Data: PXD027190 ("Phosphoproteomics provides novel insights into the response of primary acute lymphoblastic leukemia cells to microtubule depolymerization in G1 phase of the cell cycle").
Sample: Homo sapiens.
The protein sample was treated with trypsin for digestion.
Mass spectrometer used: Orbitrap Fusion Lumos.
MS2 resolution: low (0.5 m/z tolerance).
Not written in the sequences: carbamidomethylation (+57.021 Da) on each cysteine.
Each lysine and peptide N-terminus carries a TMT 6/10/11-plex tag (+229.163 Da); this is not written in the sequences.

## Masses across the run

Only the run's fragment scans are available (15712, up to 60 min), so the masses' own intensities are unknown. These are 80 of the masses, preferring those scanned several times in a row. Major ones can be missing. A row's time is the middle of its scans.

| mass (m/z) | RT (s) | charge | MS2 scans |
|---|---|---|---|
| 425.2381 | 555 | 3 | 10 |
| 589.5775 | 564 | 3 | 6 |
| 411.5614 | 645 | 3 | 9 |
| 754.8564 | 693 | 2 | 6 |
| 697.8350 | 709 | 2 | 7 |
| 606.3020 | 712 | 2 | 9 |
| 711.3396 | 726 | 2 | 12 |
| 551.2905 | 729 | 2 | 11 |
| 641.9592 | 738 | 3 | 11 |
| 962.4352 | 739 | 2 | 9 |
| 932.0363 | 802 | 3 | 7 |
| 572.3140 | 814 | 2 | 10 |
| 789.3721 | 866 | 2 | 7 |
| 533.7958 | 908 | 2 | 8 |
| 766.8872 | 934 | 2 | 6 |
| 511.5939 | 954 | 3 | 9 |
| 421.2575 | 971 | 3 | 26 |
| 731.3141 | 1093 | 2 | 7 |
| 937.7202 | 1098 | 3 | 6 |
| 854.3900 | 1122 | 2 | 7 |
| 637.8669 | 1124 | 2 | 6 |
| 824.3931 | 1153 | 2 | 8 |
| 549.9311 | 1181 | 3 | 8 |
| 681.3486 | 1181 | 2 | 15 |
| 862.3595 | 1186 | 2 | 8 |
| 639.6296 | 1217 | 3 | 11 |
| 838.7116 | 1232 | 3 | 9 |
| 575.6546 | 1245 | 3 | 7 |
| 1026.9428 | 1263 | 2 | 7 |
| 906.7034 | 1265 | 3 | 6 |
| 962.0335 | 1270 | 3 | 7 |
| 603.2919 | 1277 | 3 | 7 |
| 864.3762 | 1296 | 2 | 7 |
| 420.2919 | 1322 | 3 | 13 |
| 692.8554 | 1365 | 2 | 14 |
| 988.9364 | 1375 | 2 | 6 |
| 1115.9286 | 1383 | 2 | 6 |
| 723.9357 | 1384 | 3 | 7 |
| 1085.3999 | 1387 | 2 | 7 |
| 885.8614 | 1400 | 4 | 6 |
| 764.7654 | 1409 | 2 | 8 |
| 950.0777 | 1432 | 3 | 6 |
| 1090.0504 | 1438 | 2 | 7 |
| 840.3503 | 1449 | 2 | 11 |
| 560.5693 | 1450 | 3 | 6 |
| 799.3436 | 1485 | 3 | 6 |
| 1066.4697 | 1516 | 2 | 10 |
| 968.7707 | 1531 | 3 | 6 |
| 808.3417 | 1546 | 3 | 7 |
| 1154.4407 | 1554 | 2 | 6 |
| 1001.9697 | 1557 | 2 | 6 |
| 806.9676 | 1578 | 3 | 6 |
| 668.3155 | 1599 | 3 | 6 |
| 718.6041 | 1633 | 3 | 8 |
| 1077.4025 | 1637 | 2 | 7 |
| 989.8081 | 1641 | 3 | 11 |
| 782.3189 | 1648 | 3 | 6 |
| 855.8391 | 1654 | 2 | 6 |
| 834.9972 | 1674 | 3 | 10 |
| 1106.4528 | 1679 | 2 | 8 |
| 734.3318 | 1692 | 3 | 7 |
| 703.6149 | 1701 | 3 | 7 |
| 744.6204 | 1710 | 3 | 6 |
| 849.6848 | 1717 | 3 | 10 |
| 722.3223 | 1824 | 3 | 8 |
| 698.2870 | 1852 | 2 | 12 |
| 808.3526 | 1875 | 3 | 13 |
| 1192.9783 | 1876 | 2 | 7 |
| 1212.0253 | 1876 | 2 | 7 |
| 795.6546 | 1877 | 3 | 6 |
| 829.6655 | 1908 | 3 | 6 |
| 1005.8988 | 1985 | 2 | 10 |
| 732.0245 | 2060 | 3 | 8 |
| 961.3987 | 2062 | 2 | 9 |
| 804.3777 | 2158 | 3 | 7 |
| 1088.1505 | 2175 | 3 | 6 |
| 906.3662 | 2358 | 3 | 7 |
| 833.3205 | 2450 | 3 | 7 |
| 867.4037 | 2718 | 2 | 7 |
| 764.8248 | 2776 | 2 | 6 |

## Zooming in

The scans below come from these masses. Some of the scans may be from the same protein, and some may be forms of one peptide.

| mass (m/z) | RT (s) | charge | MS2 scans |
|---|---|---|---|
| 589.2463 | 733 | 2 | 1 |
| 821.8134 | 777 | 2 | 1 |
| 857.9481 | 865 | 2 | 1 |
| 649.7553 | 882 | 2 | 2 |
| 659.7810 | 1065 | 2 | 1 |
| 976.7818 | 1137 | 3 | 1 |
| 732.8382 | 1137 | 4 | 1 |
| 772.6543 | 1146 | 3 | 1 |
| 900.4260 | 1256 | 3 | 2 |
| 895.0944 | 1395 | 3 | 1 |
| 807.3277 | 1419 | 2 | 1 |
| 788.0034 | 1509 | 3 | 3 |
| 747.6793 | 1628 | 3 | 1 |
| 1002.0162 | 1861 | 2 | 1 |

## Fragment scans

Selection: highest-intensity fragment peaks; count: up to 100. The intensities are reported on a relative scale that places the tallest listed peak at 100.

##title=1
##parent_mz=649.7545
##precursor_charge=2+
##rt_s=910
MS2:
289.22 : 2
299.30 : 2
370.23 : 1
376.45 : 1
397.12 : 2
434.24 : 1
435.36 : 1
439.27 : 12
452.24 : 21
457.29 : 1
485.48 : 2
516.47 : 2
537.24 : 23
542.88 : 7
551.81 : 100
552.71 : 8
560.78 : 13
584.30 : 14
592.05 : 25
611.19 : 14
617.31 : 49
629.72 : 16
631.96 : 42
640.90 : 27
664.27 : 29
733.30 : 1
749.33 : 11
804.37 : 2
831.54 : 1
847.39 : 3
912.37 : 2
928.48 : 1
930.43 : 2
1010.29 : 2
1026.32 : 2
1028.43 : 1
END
Call: S(ph)AS(ph)PDYNR
Confidence: secure
From: E3 ubiquitin-protein ligase TRIP12 (TRIP12, Q14669)
Fragment assignments: 289.22 (y2), 370.23 (b2-H3PO4), 397.12 (b1), 452.24 (y3), 537.24 (b3-H3PO4), 617.31 (b3-H2O), 640.90 (p-H2O(2+)), 664.27 (y5), 733.30 (y6-H3PO4), 749.33 (b5-H3PO4), 804.37 (y7-H3PO4), 847.39 (b5), 912.37 (b6-H3PO4), 1010.29 (b6), 1026.32 (b7-H3PO4)

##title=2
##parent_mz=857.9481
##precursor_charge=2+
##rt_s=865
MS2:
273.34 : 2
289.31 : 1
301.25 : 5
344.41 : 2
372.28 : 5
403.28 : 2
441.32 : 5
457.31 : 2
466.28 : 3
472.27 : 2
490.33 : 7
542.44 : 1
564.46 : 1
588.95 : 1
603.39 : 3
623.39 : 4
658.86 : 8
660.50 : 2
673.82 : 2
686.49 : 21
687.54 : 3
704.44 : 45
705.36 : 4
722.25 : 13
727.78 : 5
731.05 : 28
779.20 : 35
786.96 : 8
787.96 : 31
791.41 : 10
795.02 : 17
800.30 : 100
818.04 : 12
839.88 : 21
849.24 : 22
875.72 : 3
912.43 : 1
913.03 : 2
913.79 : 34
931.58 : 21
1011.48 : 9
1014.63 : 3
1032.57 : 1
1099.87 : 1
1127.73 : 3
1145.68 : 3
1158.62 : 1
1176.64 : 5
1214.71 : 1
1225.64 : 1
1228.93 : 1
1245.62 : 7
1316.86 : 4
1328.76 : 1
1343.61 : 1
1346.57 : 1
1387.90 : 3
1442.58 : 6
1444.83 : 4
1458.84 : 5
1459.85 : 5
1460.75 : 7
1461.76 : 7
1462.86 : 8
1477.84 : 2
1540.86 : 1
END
Call: AAS(ph)KDTISNNR
Confidence: secure
From: E3 ubiquitin-protein ligase TRIP12 (TRIP12, Q14669)
Fragment assignments: 289.31 (y2), 301.25 (b1), 372.28 (b2), 403.28 (y3), 441.32 (b3-H3PO4), 457.31 (b5-H3PO4(2+)), 472.27 (y4-H2O), 490.33 (y4), 603.39 (y5), 623.39 (y9-H3PO4(2+)), 658.86 (y10-H3PO4(2+)), 686.49 (y6-H2O), 704.44 (y6), 705.36 (y6 iso1), 722.25 (b10-H3PO4(2+)), 849.24 (p-H2O(2+)), 913.79 (b5-H3PO4), 1011.48 (b5), 1014.63 (b6-H3PO4), 1127.73 (b7-H3PO4), 1176.64 (y8), 1214.71 (b8-H3PO4), 1245.62 (y9-H3PO4), 1316.86 (y10-H3PO4), 1328.76 (b9-H3PO4), 1540.86 (b10)

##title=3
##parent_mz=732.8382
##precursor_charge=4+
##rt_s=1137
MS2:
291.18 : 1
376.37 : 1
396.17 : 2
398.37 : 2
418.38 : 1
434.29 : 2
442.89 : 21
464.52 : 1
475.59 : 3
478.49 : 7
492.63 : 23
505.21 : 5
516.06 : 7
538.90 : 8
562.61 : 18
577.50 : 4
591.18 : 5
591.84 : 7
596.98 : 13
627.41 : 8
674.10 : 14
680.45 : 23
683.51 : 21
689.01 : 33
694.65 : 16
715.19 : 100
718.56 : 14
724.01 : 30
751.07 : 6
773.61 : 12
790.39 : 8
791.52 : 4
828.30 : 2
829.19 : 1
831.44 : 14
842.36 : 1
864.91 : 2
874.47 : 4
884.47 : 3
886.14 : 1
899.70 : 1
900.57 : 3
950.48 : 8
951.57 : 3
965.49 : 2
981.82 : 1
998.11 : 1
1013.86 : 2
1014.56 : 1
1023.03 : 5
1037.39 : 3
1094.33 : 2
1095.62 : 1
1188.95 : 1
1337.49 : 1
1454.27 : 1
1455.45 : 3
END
Call: M(ox)SYYCSGSSDAPSS(ph)PAAPRPASK
Confidence: favoured
Alternative assignments: M(ox)SYYCSGSSDAPS(ph)SPAAPRPASK - outside chance
The doubt is over which residue is modified.
From: Dedicator of cytokinesis protein 8 (DOCK8, Q8NF50)
Fragment assignments, assuming the first: 442.89 (y6(2+)), 478.49 (y7(2+)), 492.63 (y12(3+)), 516.06 (y13(3+)), 562.61 (y9(2+)), 596.98 (y10-H3PO4(2+)), 627.41 (b3), 680.45 (y11-H2O(2+)), 689.01 (y12-H3PO4(2+) or y11(2+)), 773.61 (y13(2+)), 790.39 (b4), 791.52 (b4 iso1), 874.47 (y15(2+)), 884.47 (y6), 950.48 (b5), 951.57 (b5 iso1), 1037.39 (b6), 1094.33 (b7)

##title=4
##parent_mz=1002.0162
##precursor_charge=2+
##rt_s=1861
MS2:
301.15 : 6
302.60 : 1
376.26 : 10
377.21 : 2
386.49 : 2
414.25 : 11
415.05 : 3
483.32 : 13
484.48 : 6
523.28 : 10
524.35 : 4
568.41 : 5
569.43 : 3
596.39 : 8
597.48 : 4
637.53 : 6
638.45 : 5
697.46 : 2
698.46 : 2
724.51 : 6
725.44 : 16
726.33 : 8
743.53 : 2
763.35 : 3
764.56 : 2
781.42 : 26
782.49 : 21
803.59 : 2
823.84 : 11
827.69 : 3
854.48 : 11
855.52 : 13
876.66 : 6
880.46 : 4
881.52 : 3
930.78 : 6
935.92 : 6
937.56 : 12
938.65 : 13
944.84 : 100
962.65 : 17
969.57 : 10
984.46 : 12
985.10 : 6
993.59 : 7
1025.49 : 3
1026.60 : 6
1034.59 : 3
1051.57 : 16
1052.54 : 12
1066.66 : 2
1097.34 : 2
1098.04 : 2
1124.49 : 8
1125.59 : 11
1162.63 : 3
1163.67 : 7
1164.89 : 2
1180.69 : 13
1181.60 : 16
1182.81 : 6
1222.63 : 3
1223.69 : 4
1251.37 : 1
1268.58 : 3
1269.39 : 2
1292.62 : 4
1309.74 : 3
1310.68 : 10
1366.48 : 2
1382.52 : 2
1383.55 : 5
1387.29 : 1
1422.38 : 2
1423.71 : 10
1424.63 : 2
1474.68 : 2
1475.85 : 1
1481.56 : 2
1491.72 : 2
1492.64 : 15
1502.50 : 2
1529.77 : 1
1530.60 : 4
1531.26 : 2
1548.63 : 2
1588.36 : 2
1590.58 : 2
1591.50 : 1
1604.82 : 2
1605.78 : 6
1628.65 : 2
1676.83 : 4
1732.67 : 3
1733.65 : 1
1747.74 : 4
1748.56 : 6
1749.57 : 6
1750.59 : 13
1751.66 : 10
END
Call: ALS(ph)LEENGVGSNFK
Confidence: secure
From: Dedicator of cytokinesis protein 8 (DOCK8, Q8NF50)
Fragment assignments: 301.15 (b1), 376.26 (y1), 377.21 (y1 iso1), 414.25 (b2), 415.05 (b2 iso1), 483.32 (b3-H3PO4), 523.28 (y2), 524.35 (y2 iso1), 596.39 (b4-H3PO4), 597.48 (b4-H3PO4 iso1), 637.53 (y3), 724.51 (y4), 725.44 (b5-H3PO4), 726.33 (b5-H3PO4 iso1), 763.35 (y5-H2O), 781.42 (y5), 854.48 (b6-H3PO4), 880.46 (y6), 937.56 (y7), 1025.49 (b8-H3PO4), 1034.59 (y8-NH3), 1051.57 (y8), 1052.54 (y8 iso1), 1124.49 (b9-H3PO4), 1162.63 (y9-H2O), 1163.67 (y9-NH3), 1180.69 (y9), 1181.60 (b10-H3PO4), 1222.63 (b9), 1268.58 (b11-H3PO4), 1269.39 (b11-H3PO4 iso1), 1292.62 (y10-NH3), 1309.74 (y10), 1491.72 (y12-H3PO4), 1529.77 (b13-H3PO4), 1604.82 (y13-H3PO4)

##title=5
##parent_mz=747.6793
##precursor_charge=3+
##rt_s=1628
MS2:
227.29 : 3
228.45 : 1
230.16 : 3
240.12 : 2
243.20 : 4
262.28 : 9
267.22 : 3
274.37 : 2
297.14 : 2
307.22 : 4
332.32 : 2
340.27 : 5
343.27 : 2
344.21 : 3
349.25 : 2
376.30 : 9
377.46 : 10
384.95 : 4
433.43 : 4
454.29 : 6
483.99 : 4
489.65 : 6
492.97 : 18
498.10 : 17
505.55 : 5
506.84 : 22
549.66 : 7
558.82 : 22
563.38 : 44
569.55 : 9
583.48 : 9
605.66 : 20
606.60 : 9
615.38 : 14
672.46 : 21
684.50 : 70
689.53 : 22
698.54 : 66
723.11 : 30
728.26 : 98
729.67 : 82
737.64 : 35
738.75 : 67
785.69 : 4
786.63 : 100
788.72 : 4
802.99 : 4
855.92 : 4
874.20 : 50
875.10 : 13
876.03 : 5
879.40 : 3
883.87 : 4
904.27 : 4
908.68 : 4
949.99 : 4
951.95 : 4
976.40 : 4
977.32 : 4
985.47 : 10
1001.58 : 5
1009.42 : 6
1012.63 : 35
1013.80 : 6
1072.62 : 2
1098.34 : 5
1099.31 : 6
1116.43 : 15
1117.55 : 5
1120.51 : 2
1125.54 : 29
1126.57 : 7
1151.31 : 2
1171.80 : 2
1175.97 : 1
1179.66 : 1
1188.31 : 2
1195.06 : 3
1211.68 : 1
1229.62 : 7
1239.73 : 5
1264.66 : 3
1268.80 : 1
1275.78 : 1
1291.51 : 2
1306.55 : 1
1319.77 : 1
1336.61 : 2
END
Call: LLDTNPEINQSDS(ph)QDSR
Confidence: favoured
Alternative assignments: LLDTNPEINQS(ph)DSQDSR - outside chance; LLDTNPEINQSDSQDS(ph)R - outside chance
The doubt is over which residue is modified.
From: E3 ubiquitin-protein ligase TRIP12 (TRIP12, Q14669)
Fragment assignments, assuming the first: 262.28 (y2), 343.27 (b1), 377.46 (y3), 492.97 (y8-H2O(2+)), 506.84 (b7(2+)), 558.82 (y9(2+)), 563.38 (b8(2+)), 615.38 (y10(2+)), 672.46 (b4 or y5), 684.50 (b10(2+)), 689.53 (y6-H3PO4), 728.26 (y12(2+) or b11(2+)), 786.63 (b5), 874.20 (y7), 875.10 (y7 iso1), 949.99 (y16(2+)), 1012.63 (b7), 1013.80 (b7 iso1), 1116.43 (y9), 1117.55 (y9 iso1), 1125.54 (b8), 1126.57 (b8 iso1), 1229.62 (y10), 1239.73 (b9)

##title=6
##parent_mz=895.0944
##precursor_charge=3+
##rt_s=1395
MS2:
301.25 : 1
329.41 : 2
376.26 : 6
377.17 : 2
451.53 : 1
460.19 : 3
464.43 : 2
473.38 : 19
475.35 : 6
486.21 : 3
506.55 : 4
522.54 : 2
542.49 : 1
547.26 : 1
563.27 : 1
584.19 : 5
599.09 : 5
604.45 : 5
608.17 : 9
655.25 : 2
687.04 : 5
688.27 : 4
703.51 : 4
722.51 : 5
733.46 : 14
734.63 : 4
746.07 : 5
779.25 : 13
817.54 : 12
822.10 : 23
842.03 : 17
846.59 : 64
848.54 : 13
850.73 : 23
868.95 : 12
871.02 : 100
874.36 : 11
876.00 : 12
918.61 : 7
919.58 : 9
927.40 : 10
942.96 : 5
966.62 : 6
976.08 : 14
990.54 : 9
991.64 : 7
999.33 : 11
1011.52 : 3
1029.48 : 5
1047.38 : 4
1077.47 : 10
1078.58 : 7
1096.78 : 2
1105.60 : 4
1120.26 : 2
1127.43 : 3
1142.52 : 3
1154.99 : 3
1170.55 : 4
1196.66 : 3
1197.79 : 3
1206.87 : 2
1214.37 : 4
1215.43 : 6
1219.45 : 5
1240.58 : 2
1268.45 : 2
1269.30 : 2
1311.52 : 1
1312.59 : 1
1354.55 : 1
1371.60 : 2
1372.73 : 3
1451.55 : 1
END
Call: VMSSS(ph)NPDLAGTHSAADEEVK
Confidence: uncertain
Alternative assignments: VMSS(ph)SNPDLAGTHSAADEEVK - uncertain
The doubt is over which residue is modified.
From: Dedicator of cytokinesis protein 8 (DOCK8, Q8NF50)
Fragment assignments, assuming the first: 376.26 (y1), 377.17 (y1 iso1), 475.35 (y2), 604.45 (y3), 608.17 (y9(2+)), 687.04 (y11(2+)), 703.51 (b5-H3PO4), 722.51 (y12(2+)), 733.46 (y4), 734.63 (y4 iso1), 779.25 (y13(2+)), 817.54 (b6-H3PO4), 848.54 (y5), 874.36 (b15-NH3(2+) or b15-H2O(2+)), 876.00 (y15-H2O(2+)), 918.61 (b16(2+)), 919.58 (y6), 927.40 (b17-H3PO4(2+)), 976.08 (b17(2+)), 990.54 (y7), 1029.48 (b8-H3PO4), 1077.47 (y8), 1078.58 (y8 iso1), 1105.60 (b20-H3PO4(2+)), 1127.43 (b8), 1142.52 (b9-H3PO4), 1196.66 (y9-H2O), 1240.58 (b9), 1311.52 (b10), 1312.59 (b10 iso1), 1371.60 (b12-H3PO4), 1372.73 (y11)

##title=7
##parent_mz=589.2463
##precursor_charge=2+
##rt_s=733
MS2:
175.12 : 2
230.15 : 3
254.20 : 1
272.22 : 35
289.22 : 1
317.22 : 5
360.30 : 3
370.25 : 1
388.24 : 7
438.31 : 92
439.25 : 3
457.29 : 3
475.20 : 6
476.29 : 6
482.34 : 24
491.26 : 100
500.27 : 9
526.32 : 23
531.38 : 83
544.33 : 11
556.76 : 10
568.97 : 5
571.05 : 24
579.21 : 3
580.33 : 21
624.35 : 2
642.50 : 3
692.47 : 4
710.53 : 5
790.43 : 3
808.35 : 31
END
Call: SASS(ph)PS(ph)PR
Confidence: probable
From: E3 ubiquitin-protein ligase TRIP12 (TRIP12, Q14669)
Fragment assignments: 175.12 (y1), 254.20 (y2-H2O), 272.22 (y2), 289.22 (a1), 317.22 (b1), 360.30 (a2), 370.25 (b2-H2O), 388.24 (b2), 438.31 (y4-H3PO4), 439.25 (y3), 457.29 (b3-H2O), 475.20 (b3), 544.33 (b4-H3PO4), 580.33 (p-H2O(2+)), 624.35 (b4-H2O), 642.50 (b4), 692.47 (y6-H3PO4), 790.43 (y6), 808.35 (b6-H3PO4)

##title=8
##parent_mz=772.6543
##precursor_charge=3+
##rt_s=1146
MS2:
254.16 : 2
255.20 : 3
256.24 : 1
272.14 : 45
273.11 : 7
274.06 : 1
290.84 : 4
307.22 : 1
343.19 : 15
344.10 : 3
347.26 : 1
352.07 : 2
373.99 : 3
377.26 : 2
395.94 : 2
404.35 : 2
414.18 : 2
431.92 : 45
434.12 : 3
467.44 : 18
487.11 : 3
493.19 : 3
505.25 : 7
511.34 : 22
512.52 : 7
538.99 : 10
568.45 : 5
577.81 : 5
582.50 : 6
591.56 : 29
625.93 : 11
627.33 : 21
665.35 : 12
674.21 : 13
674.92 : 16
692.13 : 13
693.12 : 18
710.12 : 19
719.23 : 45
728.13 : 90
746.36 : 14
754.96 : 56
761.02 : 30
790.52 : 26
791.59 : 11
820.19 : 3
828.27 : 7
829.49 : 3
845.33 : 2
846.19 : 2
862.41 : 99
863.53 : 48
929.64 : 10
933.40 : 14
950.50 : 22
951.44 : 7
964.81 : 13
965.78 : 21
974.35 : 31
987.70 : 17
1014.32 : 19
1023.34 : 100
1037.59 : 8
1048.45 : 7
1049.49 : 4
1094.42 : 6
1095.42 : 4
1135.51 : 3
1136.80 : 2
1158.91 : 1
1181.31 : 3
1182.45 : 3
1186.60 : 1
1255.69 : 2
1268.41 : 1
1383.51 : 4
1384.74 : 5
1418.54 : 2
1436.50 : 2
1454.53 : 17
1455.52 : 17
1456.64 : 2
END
Call: M(ox)SYYCSGSSDAPSS(ph)PAAPR
Confidence: probable
Alternative assignments: M(ox)SYYCSGSSDAPS(ph)SPAAPR - outside chance
The doubt is over which residue is modified.
From: Dedicator of cytokinesis protein 8 (DOCK8, Q8NF50)
Fragment assignments, assuming the first: 254.16 (y2-H2O), 255.20 (y2-NH3), 272.14 (y2), 290.84 (y6-H3PO4(2+)), 343.19 (y3), 377.26 (b1), 414.18 (y4), 431.92 (y8(2+)), 467.44 (y9(2+)), 511.34 (y5), 512.52 (y5 iso1), 568.45 (y11(2+)), 591.56 (y13-H3PO4(2+) or b8(2+)), 625.93 (b9-H2O(2+)), 627.33 (b3), 674.92 (y14-H2O(2+)), 692.13 (b10(2+)), 728.13 (b11(2+)), 754.96 (y15-H2O(2+)), 790.52 (b4), 791.59 (b4 iso1), 820.19 (b13(2+)), 862.41 (y8), 863.53 (y8 iso1), 933.40 (y9), 950.50 (b5), 951.44 (b5 iso1), 974.35 (b17-H3PO4(2+)), 987.70 (b16(2+)), 1023.34 (b17(2+)), 1048.45 (y10), 1049.49 (y10 iso1), 1094.42 (b7), 1095.42 (b7 iso1), 1135.51 (y11), 1181.31 (b8), 1383.51 (b10), 1454.53 (b11), 1455.52 (b11 iso1)

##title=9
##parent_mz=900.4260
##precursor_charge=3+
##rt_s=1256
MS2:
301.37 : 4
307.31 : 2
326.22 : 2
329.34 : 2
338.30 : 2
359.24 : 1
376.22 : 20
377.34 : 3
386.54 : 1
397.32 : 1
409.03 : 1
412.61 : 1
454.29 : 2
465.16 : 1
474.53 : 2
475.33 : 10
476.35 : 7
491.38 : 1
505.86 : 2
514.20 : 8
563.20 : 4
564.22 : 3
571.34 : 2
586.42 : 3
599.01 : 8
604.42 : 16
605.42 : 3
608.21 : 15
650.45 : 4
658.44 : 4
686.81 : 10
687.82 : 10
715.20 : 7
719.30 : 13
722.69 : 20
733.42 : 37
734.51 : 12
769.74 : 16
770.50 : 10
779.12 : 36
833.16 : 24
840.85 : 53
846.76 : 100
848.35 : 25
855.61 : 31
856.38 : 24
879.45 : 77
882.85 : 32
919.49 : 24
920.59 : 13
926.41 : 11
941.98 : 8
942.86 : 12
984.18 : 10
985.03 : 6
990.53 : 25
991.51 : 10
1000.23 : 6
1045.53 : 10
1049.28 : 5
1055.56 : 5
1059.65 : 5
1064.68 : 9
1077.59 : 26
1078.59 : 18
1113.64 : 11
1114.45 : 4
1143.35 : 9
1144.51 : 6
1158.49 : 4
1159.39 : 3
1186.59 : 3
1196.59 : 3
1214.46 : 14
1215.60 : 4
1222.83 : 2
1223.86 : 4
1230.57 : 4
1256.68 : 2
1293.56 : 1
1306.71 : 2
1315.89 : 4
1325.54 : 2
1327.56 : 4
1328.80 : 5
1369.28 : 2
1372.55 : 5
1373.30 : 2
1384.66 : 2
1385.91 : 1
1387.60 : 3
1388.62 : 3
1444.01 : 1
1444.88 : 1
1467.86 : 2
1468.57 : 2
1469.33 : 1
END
Call: VM(ox)SSS(ph)NPDLAGTHSAADEEVK
Confidence: favoured
Alternative assignments: VM(ox)SS(ph)SNPDLAGTHSAADEEVK - outside chance; VM(ox)S(ph)SSNPDLAGTHSAADEEVK - outside chance
The doubt is over which residue is modified.
From: Dedicator of cytokinesis protein 8 (DOCK8, Q8NF50)
Fragment assignments, assuming the first: 329.34 (b1), 376.22 (y1), 377.34 (y1 iso1), 475.33 (y2), 586.42 (y3-H2O), 604.42 (y3), 605.42 (y3 iso1), 650.45 (b4), 658.44 (y10(2+)), 686.81 (y11(2+)), 719.30 (b5-H3PO4), 722.69 (y12(2+)), 733.42 (y4), 734.51 (y4 iso1), 779.12 (y13(2+)), 846.76 (b14-H2O(2+) or b14-NH3(2+)), 848.35 (y5), 855.61 (b14(2+)), 919.49 (y6), 920.59 (y6 iso1), 926.41 (b16(2+)), 941.98 (y16(2+)), 984.18 (b17(2+)), 990.53 (y7), 991.51 (y7 iso1), 1045.53 (b8-H3PO4), 1077.59 (y8), 1078.59 (y8 iso1), 1113.64 (b20-H3PO4(2+)), 1143.35 (b8), 1144.51 (b8 iso1), 1158.49 (b9-H3PO4), 1159.39 (b9-H3PO4 iso1), 1196.59 (y9-H2O), 1256.68 (b9), 1327.56 (b10), 1372.55 (y11), 1387.60 (b12-H3PO4), 1388.62 (b12-H3PO4 iso1)

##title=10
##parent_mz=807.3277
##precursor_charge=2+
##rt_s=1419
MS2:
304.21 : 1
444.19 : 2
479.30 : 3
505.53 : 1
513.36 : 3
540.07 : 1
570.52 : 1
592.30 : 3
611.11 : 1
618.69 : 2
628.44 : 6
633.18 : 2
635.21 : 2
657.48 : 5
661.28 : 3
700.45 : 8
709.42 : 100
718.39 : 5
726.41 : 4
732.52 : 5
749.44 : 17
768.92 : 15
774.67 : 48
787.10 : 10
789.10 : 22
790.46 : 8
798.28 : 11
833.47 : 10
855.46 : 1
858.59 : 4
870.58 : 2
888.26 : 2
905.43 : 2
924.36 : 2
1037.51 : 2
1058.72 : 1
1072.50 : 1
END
Call: TLS(ph)DES(ph)LCSGR
Confidence: probable
From: Signal-induced proliferation-associated 1-like protein 3 (SIPA1L3, O60292)
Fragment assignments: 479.30 (y4), 513.36 (b3-H3PO4), 592.30 (y5), 628.44 (b4-H3PO4), 661.28 (y6-H3PO4), 726.41 (b4), 790.46 (y7-H3PO4), 798.28 (p-H2O(2+)), 905.43 (y8-H3PO4), 924.36 (b6-H3PO4), 1037.51 (b7-H3PO4), 1072.50 (y9-H3PO4)

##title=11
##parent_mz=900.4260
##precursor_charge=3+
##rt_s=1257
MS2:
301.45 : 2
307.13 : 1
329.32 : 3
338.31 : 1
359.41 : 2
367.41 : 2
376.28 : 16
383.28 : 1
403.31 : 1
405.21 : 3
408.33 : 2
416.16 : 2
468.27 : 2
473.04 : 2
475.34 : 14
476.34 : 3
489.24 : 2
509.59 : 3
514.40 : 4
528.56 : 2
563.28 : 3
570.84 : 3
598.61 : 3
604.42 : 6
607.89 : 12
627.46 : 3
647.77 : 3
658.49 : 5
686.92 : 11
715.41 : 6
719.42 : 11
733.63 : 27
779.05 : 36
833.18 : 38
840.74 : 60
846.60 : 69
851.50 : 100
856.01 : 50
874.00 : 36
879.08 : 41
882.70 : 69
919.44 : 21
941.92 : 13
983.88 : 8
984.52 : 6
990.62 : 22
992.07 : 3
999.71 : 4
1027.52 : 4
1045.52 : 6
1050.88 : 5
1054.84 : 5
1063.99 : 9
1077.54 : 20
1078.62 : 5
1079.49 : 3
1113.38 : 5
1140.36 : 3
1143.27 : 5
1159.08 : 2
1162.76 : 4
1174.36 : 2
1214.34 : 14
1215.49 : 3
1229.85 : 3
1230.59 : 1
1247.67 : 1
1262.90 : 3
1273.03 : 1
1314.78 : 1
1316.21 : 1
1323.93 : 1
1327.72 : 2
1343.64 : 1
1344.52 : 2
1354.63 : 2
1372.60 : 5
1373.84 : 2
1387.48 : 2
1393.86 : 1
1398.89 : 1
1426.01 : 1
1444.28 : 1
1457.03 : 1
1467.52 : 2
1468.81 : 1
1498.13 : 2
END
Call: VM(ox)SSS(ph)NPDLAGTHSAADEEVK
Confidence: uncertain
Alternative assignments: VM(ox)SS(ph)SNPDLAGTHSAADEEVK - outside chance; VM(ox)S(ph)SSNPDLAGTHSAADEEVK - outside chance
The doubt is over which residue is modified.
From: Dedicator of cytokinesis protein 8 (DOCK8, Q8NF50)
Fragment assignments, assuming the first: 329.32 (b1), 367.41 (y4(2+)), 376.28 (y1), 475.34 (y2), 563.28 (b3), 604.42 (y3), 607.89 (y9(2+)), 658.49 (y10(2+)), 686.92 (y11(2+)), 715.41 (y4-H2O), 719.42 (b5-H3PO4), 779.05 (y13(2+)), 846.60 (b14-H2O(2+)), 919.44 (y6), 941.92 (y16(2+)), 983.88 (b17(2+)), 990.62 (y7), 999.71 (b18-H3PO4(2+)), 1045.52 (b8-H3PO4), 1063.99 (b19-H3PO4(2+) or y19-H3PO4(2+)), 1077.54 (y8), 1078.62 (y8 iso1), 1327.72 (b10), 1372.60 (y11)

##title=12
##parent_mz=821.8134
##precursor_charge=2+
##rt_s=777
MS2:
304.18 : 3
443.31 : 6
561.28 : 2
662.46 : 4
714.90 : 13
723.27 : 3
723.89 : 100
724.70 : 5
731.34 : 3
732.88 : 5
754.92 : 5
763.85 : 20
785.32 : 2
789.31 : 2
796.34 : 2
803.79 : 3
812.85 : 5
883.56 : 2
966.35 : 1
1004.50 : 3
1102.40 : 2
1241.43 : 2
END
Call: S(ph)GSGS(ph)ESTGAEER
Confidence: outside chance
Alternative assignments: SGS(ph)GS(ph)ESTGAEER - outside chance; SGS(ph)GSES(ph)TGAEER - outside chance; S(ph)GSGSES(ph)TGAEER - outside chance
The doubt is over which residue is modified.
From: E3 ubiquitin-protein ligase TRIP12 (TRIP12, Q14669)
Fragment assignments, assuming the first: 304.18 (y2), 443.31 (b3-H3PO4), 561.28 (y5), 662.46 (y6), 731.34 (y7-H2O), 796.34 (b6-H3PO4), 812.85 (p-H2O(2+)), 1004.50 (y10-H3PO4), 1241.43 (b11-H3PO4)

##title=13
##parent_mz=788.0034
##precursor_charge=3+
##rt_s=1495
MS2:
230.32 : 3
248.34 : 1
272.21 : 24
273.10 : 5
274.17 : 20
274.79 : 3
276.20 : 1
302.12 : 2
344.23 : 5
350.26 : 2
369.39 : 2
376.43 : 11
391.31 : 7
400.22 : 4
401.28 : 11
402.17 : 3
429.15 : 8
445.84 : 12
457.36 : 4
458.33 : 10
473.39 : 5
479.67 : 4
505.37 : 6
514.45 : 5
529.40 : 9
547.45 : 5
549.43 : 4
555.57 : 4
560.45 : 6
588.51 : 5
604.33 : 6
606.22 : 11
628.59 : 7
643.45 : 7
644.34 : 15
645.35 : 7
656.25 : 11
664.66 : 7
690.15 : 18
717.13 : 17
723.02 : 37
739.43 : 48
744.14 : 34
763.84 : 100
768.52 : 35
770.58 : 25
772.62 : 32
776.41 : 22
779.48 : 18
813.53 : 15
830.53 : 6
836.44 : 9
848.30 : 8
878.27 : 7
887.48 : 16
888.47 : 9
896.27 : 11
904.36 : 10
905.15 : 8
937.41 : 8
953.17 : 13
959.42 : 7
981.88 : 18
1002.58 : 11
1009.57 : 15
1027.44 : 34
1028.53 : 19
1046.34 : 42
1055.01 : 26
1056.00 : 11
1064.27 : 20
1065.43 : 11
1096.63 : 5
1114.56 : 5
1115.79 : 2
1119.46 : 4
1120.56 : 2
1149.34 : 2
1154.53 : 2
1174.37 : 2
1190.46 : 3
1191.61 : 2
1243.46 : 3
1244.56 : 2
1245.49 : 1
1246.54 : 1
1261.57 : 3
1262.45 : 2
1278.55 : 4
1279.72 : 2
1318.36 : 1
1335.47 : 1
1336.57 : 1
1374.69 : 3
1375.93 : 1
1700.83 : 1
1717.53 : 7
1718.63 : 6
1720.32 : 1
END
Call: SSS(ph)EITLSECDAEDAGEPR
Confidence: uncertain
Alternative assignments: SS(ph)SEITLSECDAEDAGEPR - outside chance; S(ph)SSEITLSECDAEDAGEPR - outside chance
The doubt is over which residue is modified.
From: Signal-induced proliferation-associated 1-like protein 3 (SIPA1L3, O60292)
Fragment assignments, assuming the first: 272.21 (y2), 376.43 (a2), 401.28 (y3), 402.17 (y3 iso1), 458.33 (y4), 473.39 (b3-H3PO4), 529.40 (y5), 560.45 (y10(2+)), 644.34 (y6), 645.35 (y6 iso1), 813.53 (b5), 887.48 (y16-H2O(2+)), 896.27 (y16(2+) or b6-H2O), 904.36 (b15-H3PO4(2+)), 953.17 (b15(2+)), 959.42 (y9), 981.88 (b16(2+)), 1009.57 (b7-H2O), 1027.44 (b7), 1028.53 (b7 iso1), 1046.34 (b17(2+)), 1096.63 (b8-H2O), 1114.56 (b8), 1119.46 (y10), 1120.56 (y10 iso1), 1243.46 (b9), 1244.56 (b9 iso1), 1335.47 (y12), 1336.57 (y12 iso1)

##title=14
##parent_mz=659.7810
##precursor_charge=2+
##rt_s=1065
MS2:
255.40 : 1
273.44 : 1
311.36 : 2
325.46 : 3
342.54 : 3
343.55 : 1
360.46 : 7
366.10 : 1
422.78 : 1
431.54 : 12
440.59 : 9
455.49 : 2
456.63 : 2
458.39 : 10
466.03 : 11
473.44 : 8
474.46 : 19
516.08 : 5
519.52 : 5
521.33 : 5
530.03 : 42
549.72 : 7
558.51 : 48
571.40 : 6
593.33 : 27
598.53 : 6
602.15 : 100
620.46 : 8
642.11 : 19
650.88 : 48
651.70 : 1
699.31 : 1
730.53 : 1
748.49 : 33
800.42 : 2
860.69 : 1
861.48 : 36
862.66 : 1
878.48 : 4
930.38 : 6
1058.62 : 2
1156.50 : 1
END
Call: CETQLS(ph)QGS
Confidence: probable
From: Dedicator of cytokinesis protein 8 (DOCK8, Q8NF50)
Fragment assignments: 360.46 (y4-H3PO4), 458.39 (y4), 473.44 (y5-H3PO4), 519.52 (b2), 571.40 (y5), 620.46 (b3), 650.88 (p-H2O(2+)), 730.53 (b4-H2O), 748.49 (b4), 800.42 (y7), 861.48 (b5), 862.66 (b5 iso1), 930.38 (b6-H3PO4), 1058.62 (b7-H3PO4)

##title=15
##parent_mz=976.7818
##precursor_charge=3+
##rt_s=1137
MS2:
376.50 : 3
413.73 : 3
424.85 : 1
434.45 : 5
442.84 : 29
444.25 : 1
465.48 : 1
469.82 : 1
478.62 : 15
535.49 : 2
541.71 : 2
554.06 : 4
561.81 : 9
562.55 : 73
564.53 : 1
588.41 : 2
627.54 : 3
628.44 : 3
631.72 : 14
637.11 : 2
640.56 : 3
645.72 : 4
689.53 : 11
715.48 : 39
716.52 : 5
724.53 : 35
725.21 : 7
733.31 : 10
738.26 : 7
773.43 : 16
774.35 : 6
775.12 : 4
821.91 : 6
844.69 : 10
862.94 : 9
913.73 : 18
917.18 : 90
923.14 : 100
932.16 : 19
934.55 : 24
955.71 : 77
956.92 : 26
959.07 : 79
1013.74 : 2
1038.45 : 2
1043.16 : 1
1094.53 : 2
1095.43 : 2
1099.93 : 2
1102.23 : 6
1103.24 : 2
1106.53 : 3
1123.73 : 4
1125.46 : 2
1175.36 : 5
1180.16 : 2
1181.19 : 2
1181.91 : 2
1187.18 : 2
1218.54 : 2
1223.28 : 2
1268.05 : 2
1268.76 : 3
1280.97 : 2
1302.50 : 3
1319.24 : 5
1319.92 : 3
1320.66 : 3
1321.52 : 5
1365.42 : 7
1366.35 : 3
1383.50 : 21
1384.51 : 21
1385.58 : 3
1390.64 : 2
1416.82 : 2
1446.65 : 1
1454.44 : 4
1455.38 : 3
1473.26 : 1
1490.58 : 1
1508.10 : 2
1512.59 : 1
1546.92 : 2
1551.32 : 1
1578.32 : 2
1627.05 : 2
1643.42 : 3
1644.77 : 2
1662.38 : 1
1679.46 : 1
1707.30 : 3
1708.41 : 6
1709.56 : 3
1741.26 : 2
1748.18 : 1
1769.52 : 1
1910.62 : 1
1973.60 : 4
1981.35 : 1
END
Compared with scan 8, the neutral mass is about 612.38 Da heavier. Shared peaks include scan 8's b3 and b10. Shifted by that mass, divided by the ion's charge: that scan's y3 to 955.71 (y7 here), y5 to 1123.73 (y9 here), y8(2+) to 738.26 (y12(2+) here), y9(2+) to 773.43 (y13(2+) here).
Call: M(ox)SYYCSGSSDAPSS(ph)PAAPRPASK
Confidence: probable
Alternative assignments: M(ox)SYYCSGSSDAPS(ph)SPAAPRPASK - outside chance
The doubt is over which residue is modified.
From: Dedicator of cytokinesis protein 8 (DOCK8, Q8NF50)
Fragment assignments, assuming the first: 376.50 (y1), 442.84 (y6(2+)), 478.62 (y7(2+)), 562.55 (y9(2+)), 627.54 (b3), 631.72 (y17(3+) or y4), 640.56 (y11-H3PO4(2+)), 689.53 (y11(2+)), 724.53 (y13-H3PO4(2+)), 738.26 (y12(2+)), 773.43 (y13(2+)), 955.71 (y7), 1123.73 (y9), 1383.50 (b10), 1384.51 (b10 iso1)

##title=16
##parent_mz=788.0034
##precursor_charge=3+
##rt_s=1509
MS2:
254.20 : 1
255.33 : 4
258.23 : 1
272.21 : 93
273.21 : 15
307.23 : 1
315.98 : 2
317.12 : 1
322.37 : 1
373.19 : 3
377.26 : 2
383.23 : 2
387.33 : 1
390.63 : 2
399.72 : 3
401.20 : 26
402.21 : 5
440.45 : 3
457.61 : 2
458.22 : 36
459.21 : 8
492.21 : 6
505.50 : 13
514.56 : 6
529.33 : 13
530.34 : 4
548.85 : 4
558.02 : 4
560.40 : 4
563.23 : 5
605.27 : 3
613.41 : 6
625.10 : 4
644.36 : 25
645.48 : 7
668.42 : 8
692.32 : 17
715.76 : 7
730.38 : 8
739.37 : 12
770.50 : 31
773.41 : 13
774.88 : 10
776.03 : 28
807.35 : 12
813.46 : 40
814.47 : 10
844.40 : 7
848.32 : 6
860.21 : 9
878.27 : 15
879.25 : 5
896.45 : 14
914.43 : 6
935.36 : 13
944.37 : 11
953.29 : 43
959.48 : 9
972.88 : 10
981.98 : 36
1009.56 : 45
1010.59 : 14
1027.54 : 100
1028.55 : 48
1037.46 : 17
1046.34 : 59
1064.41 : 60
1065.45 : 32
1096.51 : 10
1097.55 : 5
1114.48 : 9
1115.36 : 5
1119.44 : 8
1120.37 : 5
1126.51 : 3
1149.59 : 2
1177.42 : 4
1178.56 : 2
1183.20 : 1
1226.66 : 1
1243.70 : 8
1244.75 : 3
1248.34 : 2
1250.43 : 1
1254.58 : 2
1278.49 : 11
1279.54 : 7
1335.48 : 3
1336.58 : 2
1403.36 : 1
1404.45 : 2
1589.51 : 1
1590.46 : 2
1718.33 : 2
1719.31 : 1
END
Call: SSS(ph)EITLSECDAEDAGEPR
Confidence: uncertain
Alternative assignments: SS(ph)SEITLSECDAEDAGEPR - uncertain
The doubt is over which residue is modified.
From: Signal-induced proliferation-associated 1-like protein 3 (SIPA1L3, O60292)
Fragment assignments, assuming the first: 272.21 (y2), 383.23 (y3-H2O), 401.20 (y3), 402.21 (y3 iso1), 458.22 (y4), 459.21 (y4 iso1), 529.33 (y5), 530.34 (y5 iso1), 560.40 (y10(2+)), 613.41 (b9-H2O(2+)), 644.36 (y6), 645.48 (y6 iso1), 668.42 (y12(2+)), 773.41 (y7), 813.46 (b5), 814.47 (b5 iso1), 844.40 (y8), 860.21 (b13(2+)), 896.45 (y16(2+) or b6-H2O), 914.43 (b6), 953.29 (b15(2+)), 959.48 (y9), 1009.56 (b7-H2O), 1010.59 (b7-H2O iso1), 1027.54 (b7), 1028.55 (b7 iso1), 1046.34 (b17(2+)), 1096.51 (b8-H2O), 1097.55 (b8-H2O iso1), 1114.48 (b8), 1115.36 (b8 iso1), 1119.44 (y10), 1120.37 (y10 iso1), 1243.70 (b9), 1244.75 (b9 iso1), 1335.48 (y12), 1336.58 (y12 iso1)

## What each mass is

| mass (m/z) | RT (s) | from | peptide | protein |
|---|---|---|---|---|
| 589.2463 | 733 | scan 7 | SASS(ph)PS(ph)PR | TRIP12 |
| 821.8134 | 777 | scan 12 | S(ph)GSGS(ph)ESTGAEER (site uncertain) | TRIP12 |
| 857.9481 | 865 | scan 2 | AAS(ph)KDTISNNR | TRIP12 |
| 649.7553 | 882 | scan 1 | S(ph)AS(ph)PDYNR | TRIP12 |
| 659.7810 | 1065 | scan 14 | CETQLS(ph)QGS | DOCK8 |
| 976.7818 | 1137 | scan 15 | M(ox)SYYCSGSSDAPSS(ph)PAAPRPASK (site uncertain) | DOCK8 |
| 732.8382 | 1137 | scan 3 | M(ox)SYYCSGSSDAPSS(ph)PAAPRPASK (site uncertain) | DOCK8 |
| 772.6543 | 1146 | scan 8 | M(ox)SYYCSGSSDAPSS(ph)PAAPR (site uncertain) | DOCK8 |
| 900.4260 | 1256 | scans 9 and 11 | VM(ox)SSS(ph)NPDLAGTHSAADEEVK (site uncertain) | DOCK8 |
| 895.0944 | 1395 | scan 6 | VMSSS(ph)NPDLAGTHSAADEEVK (site uncertain) | DOCK8 |
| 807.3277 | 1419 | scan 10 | TLS(ph)DES(ph)LCSGR | SIPA1L3 |
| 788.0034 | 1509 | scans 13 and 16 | SSS(ph)EITLSECDAEDAGEPR (site uncertain) | SIPA1L3 |
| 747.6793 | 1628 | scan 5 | LLDTNPEINQSDS(ph)QDSR (site uncertain) | TRIP12 |
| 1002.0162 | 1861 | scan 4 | ALS(ph)LEENGVGSNFK | DOCK8 |

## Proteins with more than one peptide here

- Scans 1, 2, 5, 7 and 12: 5 peptides of E3 ubiquitin-protein ligase TRIP12 (TRIP12, Q14669). These scans cover residues 75-82, 159-171, 236-243, 1076-1086 and 1565-1581 of its 1992 residues.
- Scans 3, 4, 6, 8, 9, 11, 14 and 15: 5 peptides of Dedicator of cytokinesis protein 8 (DOCK8, Q8NF50). These scans cover residues 449-462, 900-920, 935-957 and 2091-2099 of its 2099 residues.
- Scans 10, 13 and 16: 2 peptides of Signal-induced proliferation-associated 1-like protein 3 (SIPA1L3, O60292). These scans cover residues 170-188 and 1542-1552 of its 1781 residues.